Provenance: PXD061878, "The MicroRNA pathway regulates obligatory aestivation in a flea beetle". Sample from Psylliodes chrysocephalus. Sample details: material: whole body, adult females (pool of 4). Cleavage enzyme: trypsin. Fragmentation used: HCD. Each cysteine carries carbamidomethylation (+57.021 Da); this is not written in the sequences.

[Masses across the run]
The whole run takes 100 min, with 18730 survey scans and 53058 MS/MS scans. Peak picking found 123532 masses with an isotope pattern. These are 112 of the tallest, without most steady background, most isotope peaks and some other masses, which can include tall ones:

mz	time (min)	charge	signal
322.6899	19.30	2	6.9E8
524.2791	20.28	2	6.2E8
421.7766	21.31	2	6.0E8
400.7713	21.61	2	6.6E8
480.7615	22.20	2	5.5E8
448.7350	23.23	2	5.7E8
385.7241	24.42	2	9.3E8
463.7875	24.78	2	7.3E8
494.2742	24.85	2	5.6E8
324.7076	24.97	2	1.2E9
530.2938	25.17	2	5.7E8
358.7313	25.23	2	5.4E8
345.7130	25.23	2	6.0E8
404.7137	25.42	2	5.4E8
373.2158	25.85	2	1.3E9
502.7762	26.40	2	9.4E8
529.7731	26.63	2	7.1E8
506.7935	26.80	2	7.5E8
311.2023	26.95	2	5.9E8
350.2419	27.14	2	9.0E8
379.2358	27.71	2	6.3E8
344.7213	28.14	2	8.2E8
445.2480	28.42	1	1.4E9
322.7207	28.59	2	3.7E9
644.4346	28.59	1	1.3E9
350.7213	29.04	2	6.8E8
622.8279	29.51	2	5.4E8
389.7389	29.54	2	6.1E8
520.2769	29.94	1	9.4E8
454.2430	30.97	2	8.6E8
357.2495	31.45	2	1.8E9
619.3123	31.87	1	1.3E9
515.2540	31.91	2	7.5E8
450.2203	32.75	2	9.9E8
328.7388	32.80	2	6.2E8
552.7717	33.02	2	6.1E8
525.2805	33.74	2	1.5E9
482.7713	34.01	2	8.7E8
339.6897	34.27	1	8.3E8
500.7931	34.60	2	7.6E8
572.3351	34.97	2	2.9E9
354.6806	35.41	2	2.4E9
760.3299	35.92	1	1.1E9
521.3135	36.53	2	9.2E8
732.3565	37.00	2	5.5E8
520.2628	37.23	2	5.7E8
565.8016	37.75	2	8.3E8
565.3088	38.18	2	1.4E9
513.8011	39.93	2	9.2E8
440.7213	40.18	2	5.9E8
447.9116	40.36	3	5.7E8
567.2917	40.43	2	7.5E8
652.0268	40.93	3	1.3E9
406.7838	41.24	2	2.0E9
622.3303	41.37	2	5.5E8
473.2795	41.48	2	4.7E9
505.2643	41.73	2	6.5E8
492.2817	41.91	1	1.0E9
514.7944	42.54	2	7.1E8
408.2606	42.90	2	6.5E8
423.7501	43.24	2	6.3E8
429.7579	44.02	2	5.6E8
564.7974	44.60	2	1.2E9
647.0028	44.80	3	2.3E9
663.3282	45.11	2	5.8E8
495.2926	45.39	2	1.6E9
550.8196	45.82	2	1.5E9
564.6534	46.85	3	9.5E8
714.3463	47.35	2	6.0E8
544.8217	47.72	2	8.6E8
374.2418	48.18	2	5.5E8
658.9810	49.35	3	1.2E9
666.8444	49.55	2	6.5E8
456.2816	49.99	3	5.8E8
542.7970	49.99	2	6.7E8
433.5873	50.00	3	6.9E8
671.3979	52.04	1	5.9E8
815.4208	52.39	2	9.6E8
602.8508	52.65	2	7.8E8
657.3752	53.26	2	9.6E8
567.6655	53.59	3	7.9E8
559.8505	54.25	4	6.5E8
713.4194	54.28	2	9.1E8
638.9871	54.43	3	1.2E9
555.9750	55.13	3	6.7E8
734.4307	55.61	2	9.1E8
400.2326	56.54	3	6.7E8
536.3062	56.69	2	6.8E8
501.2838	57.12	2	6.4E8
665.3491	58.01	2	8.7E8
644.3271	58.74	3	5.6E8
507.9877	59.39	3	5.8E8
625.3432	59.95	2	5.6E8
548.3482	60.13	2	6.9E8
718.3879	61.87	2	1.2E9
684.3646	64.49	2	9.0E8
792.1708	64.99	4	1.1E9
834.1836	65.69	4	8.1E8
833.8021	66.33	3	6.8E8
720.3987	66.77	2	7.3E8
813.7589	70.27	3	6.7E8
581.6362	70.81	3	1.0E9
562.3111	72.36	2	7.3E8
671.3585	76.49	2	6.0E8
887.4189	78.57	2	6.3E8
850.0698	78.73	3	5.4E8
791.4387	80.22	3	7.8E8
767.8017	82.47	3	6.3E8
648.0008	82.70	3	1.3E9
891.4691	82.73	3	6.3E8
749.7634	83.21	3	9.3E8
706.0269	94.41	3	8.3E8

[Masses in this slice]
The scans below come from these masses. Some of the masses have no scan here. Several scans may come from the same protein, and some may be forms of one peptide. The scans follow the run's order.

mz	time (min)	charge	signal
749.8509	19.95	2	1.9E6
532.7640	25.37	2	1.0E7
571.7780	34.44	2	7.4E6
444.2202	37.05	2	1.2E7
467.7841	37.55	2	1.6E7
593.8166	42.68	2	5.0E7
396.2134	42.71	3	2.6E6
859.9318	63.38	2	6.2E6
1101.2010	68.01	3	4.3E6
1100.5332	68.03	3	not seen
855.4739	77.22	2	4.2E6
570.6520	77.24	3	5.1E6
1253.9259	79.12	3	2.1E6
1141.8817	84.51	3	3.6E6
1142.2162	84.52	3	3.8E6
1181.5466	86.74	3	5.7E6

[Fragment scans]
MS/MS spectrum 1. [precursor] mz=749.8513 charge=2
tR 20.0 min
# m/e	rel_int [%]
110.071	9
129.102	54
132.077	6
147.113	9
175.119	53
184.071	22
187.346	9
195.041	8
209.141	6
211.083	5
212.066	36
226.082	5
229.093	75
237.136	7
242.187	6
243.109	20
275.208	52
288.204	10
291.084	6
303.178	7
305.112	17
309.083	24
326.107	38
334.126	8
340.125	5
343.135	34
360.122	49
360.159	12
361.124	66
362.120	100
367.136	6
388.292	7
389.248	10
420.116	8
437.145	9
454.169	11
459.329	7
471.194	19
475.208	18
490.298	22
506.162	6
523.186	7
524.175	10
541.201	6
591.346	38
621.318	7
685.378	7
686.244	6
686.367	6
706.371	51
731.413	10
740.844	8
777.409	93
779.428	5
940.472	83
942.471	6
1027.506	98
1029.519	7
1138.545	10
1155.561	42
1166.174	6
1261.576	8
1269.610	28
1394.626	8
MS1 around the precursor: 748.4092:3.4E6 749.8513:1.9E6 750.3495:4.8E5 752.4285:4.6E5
Peak labels:
ion	m/z
y1 +R	175.119
y2 +L	288.204
y3 +T	389.248
y4 +T	490.298
y5 +T	591.346
y6 +D	706.371
y7 +A	777.409
y8 +Y	940.472
y9 +S	1027.506
y10 +Q	1155.561
y11 +N	1269.610
b2 +NN	229.093
b3 +N	343.135
b4 +Q	471.194
y10-NH3	1138.545
b2-H2O	211.083
b2-NH3	212.066
b3-NH3	326.107
b4-NH3	454.169
b5-NH3	541.201
internal-NQ	243.109
Potential peptides:
* NNNQSYADTTTLR as its M+1 isotope (confidence 0.99)

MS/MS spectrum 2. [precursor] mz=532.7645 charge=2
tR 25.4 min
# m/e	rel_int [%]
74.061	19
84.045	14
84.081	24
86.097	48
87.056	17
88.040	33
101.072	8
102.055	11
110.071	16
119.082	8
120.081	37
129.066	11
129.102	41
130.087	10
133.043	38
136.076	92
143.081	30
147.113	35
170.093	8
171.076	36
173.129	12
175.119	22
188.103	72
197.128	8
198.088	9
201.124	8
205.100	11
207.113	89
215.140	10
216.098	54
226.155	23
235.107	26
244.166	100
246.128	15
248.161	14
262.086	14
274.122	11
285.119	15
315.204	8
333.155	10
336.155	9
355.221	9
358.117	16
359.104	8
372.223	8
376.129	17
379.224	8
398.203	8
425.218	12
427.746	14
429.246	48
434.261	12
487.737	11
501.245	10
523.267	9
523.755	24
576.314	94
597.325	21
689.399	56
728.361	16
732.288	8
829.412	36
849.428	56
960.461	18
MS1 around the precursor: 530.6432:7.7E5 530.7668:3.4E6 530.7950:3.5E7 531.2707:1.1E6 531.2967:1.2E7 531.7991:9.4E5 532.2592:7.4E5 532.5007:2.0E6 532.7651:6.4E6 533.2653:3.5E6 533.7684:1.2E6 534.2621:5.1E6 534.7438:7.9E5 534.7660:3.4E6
Peak labels:
ion	m/z
y1 +K	147.113
y2 +P	244.166
y3 +A	315.204
y4 +G	372.223
y5 +G	429.246
y6 +F	576.314
y7 +I	689.399
y8 +C	849.428
y8²⁺	425.218
b2 +NT	216.098
b3 +C	376.129
y1-H2O	129.102
y1-NH3	130.087
y2-H2O	226.155
b2-H2O	198.088
b3-H2O	358.117
b3-NH3	359.104
a1	87.056
a2	188.103
parent-H2O²⁺	523.755
internal-GA-CO	101.072
internal-GA	129.066
internal-CI-CO	246.128
internal-TC	262.086
internal-CI	274.122
internal-FGGA	333.155
immonium T	74.061
immonium K-NH3	84.081
immonium L/I	86.097
immonium F	120.081
immonium C(cam)	133.043
Potential peptides:
* NTCIFGGAPK (confidence 0.65)
* NTCLFGGAPK (confidence 0.35)
Leucine and isoleucine cannot be told apart here.

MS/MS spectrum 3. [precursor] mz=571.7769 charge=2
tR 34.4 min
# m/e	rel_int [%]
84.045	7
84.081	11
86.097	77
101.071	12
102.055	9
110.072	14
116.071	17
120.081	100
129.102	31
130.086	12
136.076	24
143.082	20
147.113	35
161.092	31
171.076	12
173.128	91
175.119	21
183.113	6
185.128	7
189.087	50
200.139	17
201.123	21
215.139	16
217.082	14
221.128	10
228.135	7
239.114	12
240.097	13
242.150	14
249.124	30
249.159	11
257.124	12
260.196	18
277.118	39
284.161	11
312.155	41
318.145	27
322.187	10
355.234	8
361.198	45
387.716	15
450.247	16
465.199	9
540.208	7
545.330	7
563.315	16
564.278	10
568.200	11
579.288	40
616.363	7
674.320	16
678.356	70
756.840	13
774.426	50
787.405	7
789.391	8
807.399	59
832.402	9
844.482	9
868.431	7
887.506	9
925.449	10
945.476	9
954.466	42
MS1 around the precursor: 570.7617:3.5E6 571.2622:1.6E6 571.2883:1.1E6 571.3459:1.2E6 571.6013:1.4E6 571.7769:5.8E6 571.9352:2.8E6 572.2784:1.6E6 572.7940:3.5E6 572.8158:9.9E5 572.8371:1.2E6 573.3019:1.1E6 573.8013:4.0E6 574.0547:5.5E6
Peak labels:
ion	m/z
y1 +R	175.119
y2 +F	322.187
y3 +Q	450.247
y4 +E	579.288
y5 +V	678.356
y6 +E	807.399
y7 +F	954.466
b2 +ST	189.087
b4 +FE	465.199
y6-H2O	789.391
b2-H2O	171.076
b3-H2O	318.145
a2	161.092
immonium E-H2O	84.045
immonium Q	101.071
immonium E	102.055
immonium F	120.081
Potential peptides:
* STFEVEQFR (confidence 0.99)

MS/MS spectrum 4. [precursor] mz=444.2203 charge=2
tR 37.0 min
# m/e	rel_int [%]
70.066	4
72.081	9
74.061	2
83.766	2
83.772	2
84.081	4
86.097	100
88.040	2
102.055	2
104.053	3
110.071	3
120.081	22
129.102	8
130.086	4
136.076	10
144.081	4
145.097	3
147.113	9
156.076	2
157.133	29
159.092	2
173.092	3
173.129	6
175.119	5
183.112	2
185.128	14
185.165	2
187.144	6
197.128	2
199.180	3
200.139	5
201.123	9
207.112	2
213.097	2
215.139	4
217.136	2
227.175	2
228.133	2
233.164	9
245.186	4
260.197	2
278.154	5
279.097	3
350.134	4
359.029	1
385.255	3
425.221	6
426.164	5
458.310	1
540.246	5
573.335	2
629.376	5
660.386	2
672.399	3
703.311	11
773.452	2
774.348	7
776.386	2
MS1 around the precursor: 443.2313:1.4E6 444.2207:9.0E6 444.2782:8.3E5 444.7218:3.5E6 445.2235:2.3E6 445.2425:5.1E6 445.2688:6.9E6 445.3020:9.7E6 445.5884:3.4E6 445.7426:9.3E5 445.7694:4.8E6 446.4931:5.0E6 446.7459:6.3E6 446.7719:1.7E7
Peak labels:
ion	m/z
y1 +K	147.113
y2 +M	278.154
y3 +F	425.221
y4 +D	540.246
y5 +Y	703.311
y6 +A	774.348
b2 +LA	185.128
y1-H2O	129.102
y1-NH3	130.086
a2	157.133
internal-YD	279.097
internal-AYD	350.134
internal-YDF	426.164
immonium K-NH3	84.081
immonium L/I	86.097
immonium D	88.040
immonium M	104.053
immonium F	120.081
immonium Y	136.076
Potential peptides:
* LAYDFMK (confidence 0.99)
Apparently also in the isolation window: LTVDAVLR [z=2] - y1 175.119, b2 215.139, y4 458.310, y5 573.335, y6 672.399, y7 773.452

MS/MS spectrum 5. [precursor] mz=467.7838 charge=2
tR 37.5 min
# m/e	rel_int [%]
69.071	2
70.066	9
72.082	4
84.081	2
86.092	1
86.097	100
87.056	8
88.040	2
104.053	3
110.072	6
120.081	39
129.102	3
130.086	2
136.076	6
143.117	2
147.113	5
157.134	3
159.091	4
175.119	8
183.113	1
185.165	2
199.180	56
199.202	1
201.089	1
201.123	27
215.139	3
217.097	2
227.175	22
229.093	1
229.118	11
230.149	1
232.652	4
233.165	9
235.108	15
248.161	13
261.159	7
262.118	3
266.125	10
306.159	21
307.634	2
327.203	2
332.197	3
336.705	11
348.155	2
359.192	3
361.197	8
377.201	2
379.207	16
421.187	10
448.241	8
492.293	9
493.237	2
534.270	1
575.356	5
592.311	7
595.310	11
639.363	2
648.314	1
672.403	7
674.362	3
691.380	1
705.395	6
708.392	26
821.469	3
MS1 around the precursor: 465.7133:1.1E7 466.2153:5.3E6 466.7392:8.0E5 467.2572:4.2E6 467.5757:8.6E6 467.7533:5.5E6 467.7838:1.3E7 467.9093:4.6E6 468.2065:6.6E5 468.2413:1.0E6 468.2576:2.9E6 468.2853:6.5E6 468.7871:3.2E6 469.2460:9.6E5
Peak labels:
ion	m/z
y1 +K	147.113
y2 +T	248.161
y3 +E	377.201
y4 +A	448.241
y5 +F	595.310
y6 +I	708.392
y7 +I	821.469
b2 +II	227.175
y1-H2O	129.102
y1-NH3	130.086
y2-H2O	230.149
y3-H2O	359.192
a2	199.180
internal-AE	201.089
internal-IF-CO	233.165
internal-IF	261.159
internal-IFA	332.197
internal-FAE	348.155
immonium K-NH3	84.081
immonium L/I	86.097
immonium F	120.081
Potential peptides:
* IIIFAETK (confidence 0.99)
Apparently also in the isolation window: HQLIFNNLDMR [z=3] - y1 175.119, b2 266.125, y2 306.159, b3 379.207, y3 421.187, b4 492.293, y4 534.270, b5 639.363, y5 648.314

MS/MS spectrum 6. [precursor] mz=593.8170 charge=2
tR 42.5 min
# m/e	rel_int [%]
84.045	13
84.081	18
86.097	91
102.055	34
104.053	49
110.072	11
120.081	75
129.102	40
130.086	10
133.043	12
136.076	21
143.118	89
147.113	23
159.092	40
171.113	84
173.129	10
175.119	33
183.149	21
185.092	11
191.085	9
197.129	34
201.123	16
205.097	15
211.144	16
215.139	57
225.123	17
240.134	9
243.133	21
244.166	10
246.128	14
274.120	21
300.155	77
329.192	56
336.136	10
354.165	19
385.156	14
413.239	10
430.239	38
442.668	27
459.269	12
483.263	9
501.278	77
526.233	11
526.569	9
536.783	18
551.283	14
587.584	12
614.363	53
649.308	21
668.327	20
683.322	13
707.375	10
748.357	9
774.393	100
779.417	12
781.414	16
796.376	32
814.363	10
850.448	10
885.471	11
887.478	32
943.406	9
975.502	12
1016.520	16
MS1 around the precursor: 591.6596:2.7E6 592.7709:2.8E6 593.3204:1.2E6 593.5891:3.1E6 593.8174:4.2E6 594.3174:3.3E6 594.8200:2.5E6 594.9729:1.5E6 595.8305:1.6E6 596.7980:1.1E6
Peak labels:
ion	m/z
y1 +R	175.119
y3 +PG	329.192
y4 +T	430.239
y5 +A	501.278
y6 +I	614.363
y7 +C	774.393
y8 +I	887.478
y9 +E	1016.520
b2 +GI	171.113
b3 +E	300.155
b4 +I	413.239
y5-H2O	483.263
a2	143.118
internal-IE-CO	215.139
internal-IE-H2O	225.123
internal-IE	243.133
internal-IC-CO	246.128
internal-IC	274.120
immonium E-H2O	84.045
immonium L/I	86.097
immonium E	102.055
immonium C(cam)	133.043
Potential peptides:
* GIEICIATPGR (confidence 0.99)

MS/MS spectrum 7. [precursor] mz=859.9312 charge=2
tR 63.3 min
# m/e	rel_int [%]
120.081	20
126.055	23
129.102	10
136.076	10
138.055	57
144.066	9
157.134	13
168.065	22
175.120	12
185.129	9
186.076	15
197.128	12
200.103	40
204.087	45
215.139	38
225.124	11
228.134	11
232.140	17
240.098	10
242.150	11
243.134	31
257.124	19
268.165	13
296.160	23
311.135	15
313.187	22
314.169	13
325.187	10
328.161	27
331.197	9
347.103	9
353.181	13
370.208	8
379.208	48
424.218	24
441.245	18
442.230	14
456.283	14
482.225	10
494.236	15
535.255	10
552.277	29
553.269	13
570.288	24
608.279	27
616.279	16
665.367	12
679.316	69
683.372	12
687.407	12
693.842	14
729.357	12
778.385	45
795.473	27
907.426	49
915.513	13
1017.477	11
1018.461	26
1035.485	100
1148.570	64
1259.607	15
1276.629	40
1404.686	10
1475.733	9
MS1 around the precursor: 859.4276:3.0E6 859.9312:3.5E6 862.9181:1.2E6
Peak labels:
ion	m/z
y1 +R	175.120
y2 +G	232.140
y3 +F	379.208
y4 +D	494.236
y5 +N	608.279
y6 +A	679.316
y7 +V	778.385
y8 +E	907.426
y9 +Q	1035.485
y10 +I	1148.570
y11 +Q	1276.629
y12 +Q	1404.686
y13 +A	1475.733
b2 +EL	243.134
b3 +A	314.169
b4 +Q	442.230
b5 +Q	570.288
b6 +I	683.372
y9-H2O	1017.477
y9-NH3	1018.461
y11-NH3	1259.607
y12-H2O²⁺	693.842
y13-H2O²⁺	729.357
b2-H2O	225.124
b3-H2O	296.160
b4-H2O	424.218
b5-H2O	552.277
b6-H2O	665.367
a2	215.139
internal-LA-CO	157.134
internal-LA	185.129
internal-AQ	200.103
internal-QI	242.150
internal-QQ	257.124
internal-LAQ	313.187
internal-AQQ	328.161
internal-QQI	370.208
internal-LAQQ	441.245
immonium F	120.081
Potential peptides:
* ELAQQIQEVANDFGR as its M+1 isotope (confidence 0.99)

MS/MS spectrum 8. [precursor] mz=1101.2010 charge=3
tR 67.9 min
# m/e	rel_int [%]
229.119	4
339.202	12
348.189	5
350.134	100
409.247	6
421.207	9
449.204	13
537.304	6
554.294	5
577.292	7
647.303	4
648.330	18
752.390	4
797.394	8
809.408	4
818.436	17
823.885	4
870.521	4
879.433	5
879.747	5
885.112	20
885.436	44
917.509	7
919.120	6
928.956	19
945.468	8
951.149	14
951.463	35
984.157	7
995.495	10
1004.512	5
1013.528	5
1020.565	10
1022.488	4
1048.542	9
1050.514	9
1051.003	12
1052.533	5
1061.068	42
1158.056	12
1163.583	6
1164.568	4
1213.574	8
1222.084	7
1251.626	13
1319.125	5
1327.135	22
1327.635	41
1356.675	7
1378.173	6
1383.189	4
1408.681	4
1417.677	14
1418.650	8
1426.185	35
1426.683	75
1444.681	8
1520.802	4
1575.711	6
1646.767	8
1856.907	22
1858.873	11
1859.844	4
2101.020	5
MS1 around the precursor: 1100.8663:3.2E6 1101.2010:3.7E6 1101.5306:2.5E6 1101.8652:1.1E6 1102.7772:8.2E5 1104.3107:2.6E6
Peak labels:
ion	m/z
y4	348.189
y6 +QT	577.292
y7 +A	648.330
y9 +GI	818.436
y10 +V	917.509
y11 +M	1048.542
y12 +D	1163.583
y15 +SGH	1444.681
y16 +M	1575.711
y17 +A	1646.767
y17²⁺	823.885
y19 +PI	1856.907
y19²⁺	928.956
y21²⁺ +GW	1050.514
y23²⁺ +SQ	1158.056
y24²⁺ +Q	1222.084
y26²⁺ +PI	1327.135
y29³⁺ +VPT	984.157
b3 +GYE	350.134
b4 +V	449.204
b6 +PT	647.303
b27²⁺	1426.185
y24-NH3²⁺	1213.574
b13-NH3	1426.683
b27-NH3²⁺	1417.677
a4	421.207
internal-EV	229.119
internal-PIQ	339.202
internal-PTPI	409.247
internal-PTPIQ	537.304
internal-PIQSQ	554.294
y26²⁺ isotope	1327.635
Potential peptides:
* GYEVPTPIQSQGWPIAMSGHDMVGIAQTGSGK as its M+2 isotope (confidence 0.95)

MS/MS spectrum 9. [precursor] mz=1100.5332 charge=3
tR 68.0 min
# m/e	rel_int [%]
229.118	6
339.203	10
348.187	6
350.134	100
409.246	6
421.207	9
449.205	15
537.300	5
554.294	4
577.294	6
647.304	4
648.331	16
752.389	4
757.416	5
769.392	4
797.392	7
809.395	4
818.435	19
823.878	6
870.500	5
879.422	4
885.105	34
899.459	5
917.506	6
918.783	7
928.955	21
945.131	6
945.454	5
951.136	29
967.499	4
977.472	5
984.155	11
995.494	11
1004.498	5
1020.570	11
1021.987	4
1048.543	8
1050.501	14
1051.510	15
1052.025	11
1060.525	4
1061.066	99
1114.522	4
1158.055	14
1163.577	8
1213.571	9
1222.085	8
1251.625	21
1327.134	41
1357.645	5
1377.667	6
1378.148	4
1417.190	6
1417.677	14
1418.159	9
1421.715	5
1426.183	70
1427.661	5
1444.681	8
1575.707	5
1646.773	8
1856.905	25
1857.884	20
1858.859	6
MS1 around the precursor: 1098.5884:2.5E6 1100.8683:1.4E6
Peak labels:
ion	m/z
y4	348.187
y6 +QT	577.294
y7 +A	648.331
y9 +GI	818.435
y10 +V	917.506
y11 +M	1048.543
y12 +D	1163.577
y14 +GH	1357.645
y15 +S	1444.681
y16 +M	1575.707
y17 +A	1646.773
y17²⁺	823.878
y19 +PI	1856.905
y19²⁺	928.955
y20²⁺ +W	1021.987
y21²⁺ +G	1050.501
y22²⁺ +Q	1114.522
y23²⁺ +S	1158.055
y24²⁺ +Q	1222.085
y26²⁺ +PI	1327.134
y27²⁺ +T	1377.667
y29³⁺ +VP	984.155
b3 +GYE	350.134
b4 +V	449.205
b6 +PT	647.304
b27²⁺	1426.183
y15-NH3	1427.661
y24-NH3²⁺	1213.571
b9-H2O	967.499
b27-H2O²⁺	1417.190
b27-NH3²⁺	1417.677
a4	421.207
internal-EV	229.118
internal-PIQ	339.203
internal-PTPI	409.246
internal-PTPIQ	537.300
internal-PIQSQ	554.294
Potential peptides:
* GYEVPTPIQSQGWPIAMSGHDMVGIAQTGSGK (confidence 0.99)

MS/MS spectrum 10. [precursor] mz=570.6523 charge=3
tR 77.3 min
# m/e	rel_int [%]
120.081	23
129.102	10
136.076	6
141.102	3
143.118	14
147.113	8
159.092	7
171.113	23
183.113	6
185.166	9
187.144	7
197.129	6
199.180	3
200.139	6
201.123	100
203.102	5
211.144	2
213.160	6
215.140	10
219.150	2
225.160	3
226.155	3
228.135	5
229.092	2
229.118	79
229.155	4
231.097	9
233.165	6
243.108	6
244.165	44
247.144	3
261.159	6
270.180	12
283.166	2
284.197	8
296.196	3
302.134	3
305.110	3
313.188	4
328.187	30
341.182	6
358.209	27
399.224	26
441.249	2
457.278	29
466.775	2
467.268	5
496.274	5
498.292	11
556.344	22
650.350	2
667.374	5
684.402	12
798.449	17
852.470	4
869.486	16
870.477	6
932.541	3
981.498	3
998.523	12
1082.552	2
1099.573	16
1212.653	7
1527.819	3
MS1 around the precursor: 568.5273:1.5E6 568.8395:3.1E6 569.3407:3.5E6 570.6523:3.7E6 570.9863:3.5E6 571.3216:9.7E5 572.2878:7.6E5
Peak labels:
ion	m/z
y1 +K	147.113
y2 +P	244.165
y3 +N	358.209
y4 +V	457.278
y5 +V	556.344
y6 +Q	684.402
y7 +N	798.449
y8 +A	869.486
y9 +E	998.523
y10 +T	1099.573
y11 +L	1212.653
b2 +DL	229.118
b3 +V	328.187
b4 +A	399.224
b5 +V	498.292
y1-H2O	129.102
y2-H2O	226.155
y3-NH3	341.182
y6-NH3	667.374
y9-NH3	981.498
y10-NH3	1082.552
a2	201.123
internal-VA-CO	143.118
internal-VA	171.113
internal-LV-CO	185.166
internal-LT-CO	187.144
internal-LT-H2O	197.129
internal-QV-CO	200.139
internal-TE-CO	203.102
internal-LV	213.160
internal-LT	215.140
internal-QV	228.135
internal-TE	231.097
internal-NQ	243.108
internal-VAV	270.180
internal-LVA	284.197
internal-TEA	302.134
internal-VVN	313.188
internal-NQVV	441.249
Potential peptides:
* DLVAVLTEANQVVNPK (confidence 0.99)

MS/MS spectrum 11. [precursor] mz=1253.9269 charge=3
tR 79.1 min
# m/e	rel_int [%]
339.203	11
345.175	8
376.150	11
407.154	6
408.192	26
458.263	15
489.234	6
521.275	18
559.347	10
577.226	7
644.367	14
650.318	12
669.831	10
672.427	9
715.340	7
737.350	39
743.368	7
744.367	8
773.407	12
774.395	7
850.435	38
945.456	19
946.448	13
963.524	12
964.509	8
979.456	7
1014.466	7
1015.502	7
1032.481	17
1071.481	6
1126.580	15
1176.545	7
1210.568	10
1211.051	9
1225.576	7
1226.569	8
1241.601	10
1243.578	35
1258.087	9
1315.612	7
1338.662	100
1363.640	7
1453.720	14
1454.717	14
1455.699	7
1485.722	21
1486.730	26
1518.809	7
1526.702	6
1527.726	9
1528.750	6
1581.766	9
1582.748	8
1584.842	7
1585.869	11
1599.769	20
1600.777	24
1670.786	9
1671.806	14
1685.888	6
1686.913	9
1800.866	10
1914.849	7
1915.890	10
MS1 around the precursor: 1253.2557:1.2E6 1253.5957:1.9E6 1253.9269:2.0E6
Peak labels:
ion	m/z
y3 +CTK	408.192
y4 +I	521.275
y5 +E	650.318
y6 +S	737.350
y7 +L	850.435
y8 +I	963.524
y9 +Y	1126.580
y10 +D	1241.601
y11 +P	1338.662
y11²⁺	669.831
y12 +F	1485.722
y12²⁺	743.368
y13 +N	1599.769
y14 +A	1670.786
y16 +DE	1914.849
b3 +SKE	345.175
b4 +I	458.263
b6 +SV	644.367
b7 +E	773.407
b9 +GD	945.456
b10 +S	1032.481
b12 +PN	1243.578
b14 +PI	1453.720
b15 +Q	1581.766
b18²⁺ +NFD	979.456
y13-NH3	1582.748
b10-H2O	1014.466
b12-H2O	1225.576
b12-NH3	1226.569
internal-PIQ	339.203
internal-PDY	376.150
internal-PDYI	489.234
internal-PIQNFD	715.340
b14 isotope	1454.717
y12 isotope	1486.730
y13 isotope	1600.777
Potential peptides:
* SKEISVEGDSPNPIQNFDEANFPDYILSEICTK as its M+3 isotope (confidence 0.40)
* SKEISVEGDSPNPIQNFDEAN[Deamidated]FPDYILSEICTK as its M+2 isotope (confidence 0.35)
* SKEISVEGDSPNPIQN[Deamidated]FDEANFPDYILSEICTK as its M+2 isotope (confidence 0.15)
The 1 Da shift has two readings: isotope or deamidation.

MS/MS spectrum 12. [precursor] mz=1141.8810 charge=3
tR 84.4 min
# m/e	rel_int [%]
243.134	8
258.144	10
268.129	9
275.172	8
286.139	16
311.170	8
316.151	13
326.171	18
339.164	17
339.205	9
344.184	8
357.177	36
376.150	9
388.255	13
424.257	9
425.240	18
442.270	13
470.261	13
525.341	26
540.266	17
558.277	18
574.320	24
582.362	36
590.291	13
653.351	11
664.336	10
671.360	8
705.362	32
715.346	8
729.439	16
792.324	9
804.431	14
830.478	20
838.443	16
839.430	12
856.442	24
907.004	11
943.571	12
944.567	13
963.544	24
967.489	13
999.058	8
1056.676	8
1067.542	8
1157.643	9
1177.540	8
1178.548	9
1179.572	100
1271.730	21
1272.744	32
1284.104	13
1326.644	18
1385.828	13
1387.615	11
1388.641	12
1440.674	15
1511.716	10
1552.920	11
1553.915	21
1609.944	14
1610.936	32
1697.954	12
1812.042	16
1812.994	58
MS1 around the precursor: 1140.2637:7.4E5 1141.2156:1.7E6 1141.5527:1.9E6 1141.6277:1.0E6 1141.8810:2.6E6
Peak labels:
ion	m/z
y2 +QK	275.172
y3 +I	388.255
y5 +GE	574.320
y6 +M	705.362
y7 +V	804.431
y8 +Y	967.489
y10 +PD	1179.572
y10²⁺	590.291
y11 +F	1326.644
y12 +N	1440.674
y13 +A	1511.716
y20²⁺	1178.548
y22²⁺ +PN	1284.104
b2 +EI	243.134
b3 +T	344.184
b5 +VD	558.277
b6 +I	671.360
b8 +NA	856.442
b10 +PN	1067.542
y2-NH3	258.144
b3-H2O	326.171
b4-H2O	425.240
b5-H2O	540.266
b6-H2O	653.351
b8-H2O	838.443
internal-TVD	316.151
internal-PIQ	339.205
internal-IQN[Deamidated]	357.177
internal-PDY	376.150
Potential peptides:
* EITVDINAPNPIQN[Deamidated]FDEANFPDYVMGEIQK as its M+1 isotope (confidence 0.55)
* EITVDINAPNPIQNFDEANFPDYVMGEIQK as its M+2 isotope (confidence 0.20)
* EITVDINAPNPIQ[Deamidated]NFDEANFPDYVMGEIQK as its M+1 isotope (confidence 0.15)
The 1 Da shift has two readings: isotope or deamidation.

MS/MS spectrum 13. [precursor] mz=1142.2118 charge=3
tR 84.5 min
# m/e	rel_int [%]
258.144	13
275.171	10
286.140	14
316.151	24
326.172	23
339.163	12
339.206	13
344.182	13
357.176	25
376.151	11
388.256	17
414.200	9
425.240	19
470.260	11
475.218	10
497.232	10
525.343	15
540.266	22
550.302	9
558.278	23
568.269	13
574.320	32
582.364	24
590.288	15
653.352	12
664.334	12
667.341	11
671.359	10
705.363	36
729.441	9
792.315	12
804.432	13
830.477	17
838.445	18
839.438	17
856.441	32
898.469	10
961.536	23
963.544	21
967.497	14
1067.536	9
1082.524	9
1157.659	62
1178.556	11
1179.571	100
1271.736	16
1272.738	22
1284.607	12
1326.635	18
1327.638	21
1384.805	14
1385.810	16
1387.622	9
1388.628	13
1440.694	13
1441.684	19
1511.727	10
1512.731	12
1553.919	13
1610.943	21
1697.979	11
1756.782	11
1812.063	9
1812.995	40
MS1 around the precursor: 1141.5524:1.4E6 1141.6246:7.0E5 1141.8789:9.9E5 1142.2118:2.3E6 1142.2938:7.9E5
Peak labels:
ion	m/z
y2 +QK	275.171
y3 +I	388.256
y5 +GE	574.320
y6 +M	705.363
y7 +V	804.432
y8 +Y	967.497
y9 +D	1082.524
y10 +P	1179.571
y10²⁺	590.288
y11 +F	1326.635
y12 +N	1440.694
y13 +A	1511.727
y20²⁺	1178.556
b3 +EIT	344.182
b5 +VD	558.278
b6 +I	671.359
b8 +NA	856.441
b10 +PN	1067.536
y2-NH3	258.144
b3-H2O	326.172
b4-H2O	425.240
b5-H2O	540.266
b6-H2O	653.352
b8-H2O	838.445
internal-TVD	316.151
internal-PIQ	339.206
internal-IQN[Deamidated]	357.176
internal-PDY	376.151
internal-DINA	414.200
internal-PDYV	475.218
internal-PNPIQ	550.302
y11 isotope	1327.638
y13 isotope	1512.731
Potential peptides:
* EITVDINAPNPIQN[Deamidated]FDEANFPDYVMGEIQK as its M+2 isotope (confidence 0.50)
* EITVDINAPNPIQNFDEAN[Deamidated]FPDYVMGEIQK as its M+2 isotope (confidence 0.20)
* EITVDINAPNPIQ[Deamidated]NFDEANFPDYVMGEIQK as its M+2 isotope (confidence 0.10)

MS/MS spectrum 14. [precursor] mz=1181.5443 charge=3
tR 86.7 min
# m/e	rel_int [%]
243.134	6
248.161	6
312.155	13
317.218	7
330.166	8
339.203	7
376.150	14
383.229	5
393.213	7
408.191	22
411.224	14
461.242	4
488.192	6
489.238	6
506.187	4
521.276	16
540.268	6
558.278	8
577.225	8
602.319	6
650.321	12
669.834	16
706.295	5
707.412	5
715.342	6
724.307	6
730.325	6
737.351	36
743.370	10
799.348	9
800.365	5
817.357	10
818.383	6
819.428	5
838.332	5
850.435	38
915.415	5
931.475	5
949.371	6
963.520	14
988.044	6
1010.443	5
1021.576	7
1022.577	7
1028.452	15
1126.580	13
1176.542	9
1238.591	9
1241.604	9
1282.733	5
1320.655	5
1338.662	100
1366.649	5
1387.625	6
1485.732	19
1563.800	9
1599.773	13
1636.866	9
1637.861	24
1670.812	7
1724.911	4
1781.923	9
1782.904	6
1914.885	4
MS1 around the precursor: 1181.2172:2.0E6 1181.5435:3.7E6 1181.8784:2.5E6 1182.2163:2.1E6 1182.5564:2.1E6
Peak labels:
ion	m/z
y2 +TK	248.161
y3 +C	408.191
y4 +I	521.276
y5 +E	650.321
y6 +S	737.351
y7 +L	850.435
y8 +I	963.520
y9 +Y	1126.580
y10 +D	1241.604
y11 +P	1338.662
y11²⁺	669.834
y12 +F	1485.732
y12²⁺	743.370
y13 +N	1599.773
y14 +A	1670.812
y16 +DE	1914.885
b2 +EI	243.134
b3 +S	330.166
b5 +VE	558.278
b7 +GD	730.325
b8 +S	817.357
b10 +PN	1028.452
b12 +PI	1238.591
b13 +Q	1366.649
y11-H2O	1320.655
b3-H2O	312.155
b4-H2O	411.224
b5-H2O	540.268
b8-H2O	799.348
b10-H2O	1010.443
internal-PIQ	339.203
internal-PDY	376.150
internal-PDYI	489.238
internal-QN[Deamidated]FD	506.187
internal-PDYIL	602.319
Potential peptides:
* EISVEGDSPNPIQN[Deamidated]FDEANFPDYILSEICTK (confidence 0.60)
* EISVEGDSPNPIQNFDEANFPDYILSEICTK as its M+1 isotope (confidence 0.25)
The 1 Da shift has two readings: isotope or deamidation.

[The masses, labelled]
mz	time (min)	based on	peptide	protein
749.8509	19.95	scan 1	NNNQSYADTTTLR as its M+1 isotope	RNA helicase (A0A9P0GH16)
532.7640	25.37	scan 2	NTCIFGGAPK (I or L uncertain)	RNA helicase (A0A9P0GH16)
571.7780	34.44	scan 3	STFEVEQFR	RNA helicase (A0A9P0GH16)
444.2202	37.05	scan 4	LAYDFMK	a variant or close relative of RNA helicase (A0A9P0GH16)
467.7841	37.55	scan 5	IIIFAETK	a variant or close relative of RNA helicase (A0A9P0GH16)
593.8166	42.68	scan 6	GIEICIATPGR	RNA helicase (A0A9P0GH16)
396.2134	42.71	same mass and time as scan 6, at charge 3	GIEICIATPGR	RNA helicase (A0A9P0GH16)
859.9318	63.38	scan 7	ELAQQIQEVANDFGR as its M+1 isotope	RNA helicase (A0A9P0GH16)
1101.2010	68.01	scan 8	GYEVPTPIQSQGWPIAMSGHDMVGIAQTGSGK as its M+2 isotope	RNA helicase (A0A9P0GH16)
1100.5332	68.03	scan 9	GYEVPTPIQSQGWPIAMSGHDMVGIAQTGSGK	RNA helicase (A0A9P0GH16)
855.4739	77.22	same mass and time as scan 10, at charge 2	DLVAVLTEANQVVNPK	a variant or close relative of RNA helicase (A0A9P0GH16)
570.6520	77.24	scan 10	DLVAVLTEANQVVNPK	a variant or close relative of RNA helicase (A0A9P0GH16)
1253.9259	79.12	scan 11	SKEISVEGDSPNPIQNFDEANFPDYILSEICTK as its M+3 isotope (uncertain)	RNA helicase (A0A9P0GH16)
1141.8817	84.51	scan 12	EITVDINAPNPIQN[Deamidated]FDEANFPDYVMGEIQK as its M+1 isotope (uncertain)	a variant or close relative of RNA helicase (A0A9P0GH16)
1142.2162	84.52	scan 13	EITVDINAPNPIQN[Deamidated]FDEANFPDYVMGEIQK as its M+2 isotope (uncertain)	a variant or close relative of RNA helicase (A0A9P0GH16)
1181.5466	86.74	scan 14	EISVEGDSPNPIQN[Deamidated]FDEANFPDYILSEICTK (uncertain)	RNA helicase (A0A9P0GH16)

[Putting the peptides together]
- Scans 1, 2, 3, 4, 5, 6, 7, 8, 9, 10, 11, 12, 13 and 14: 12 peptides of RNA helicase (PSYICH_LOCUS13022, A0A9P0GH16) or of its close relatives.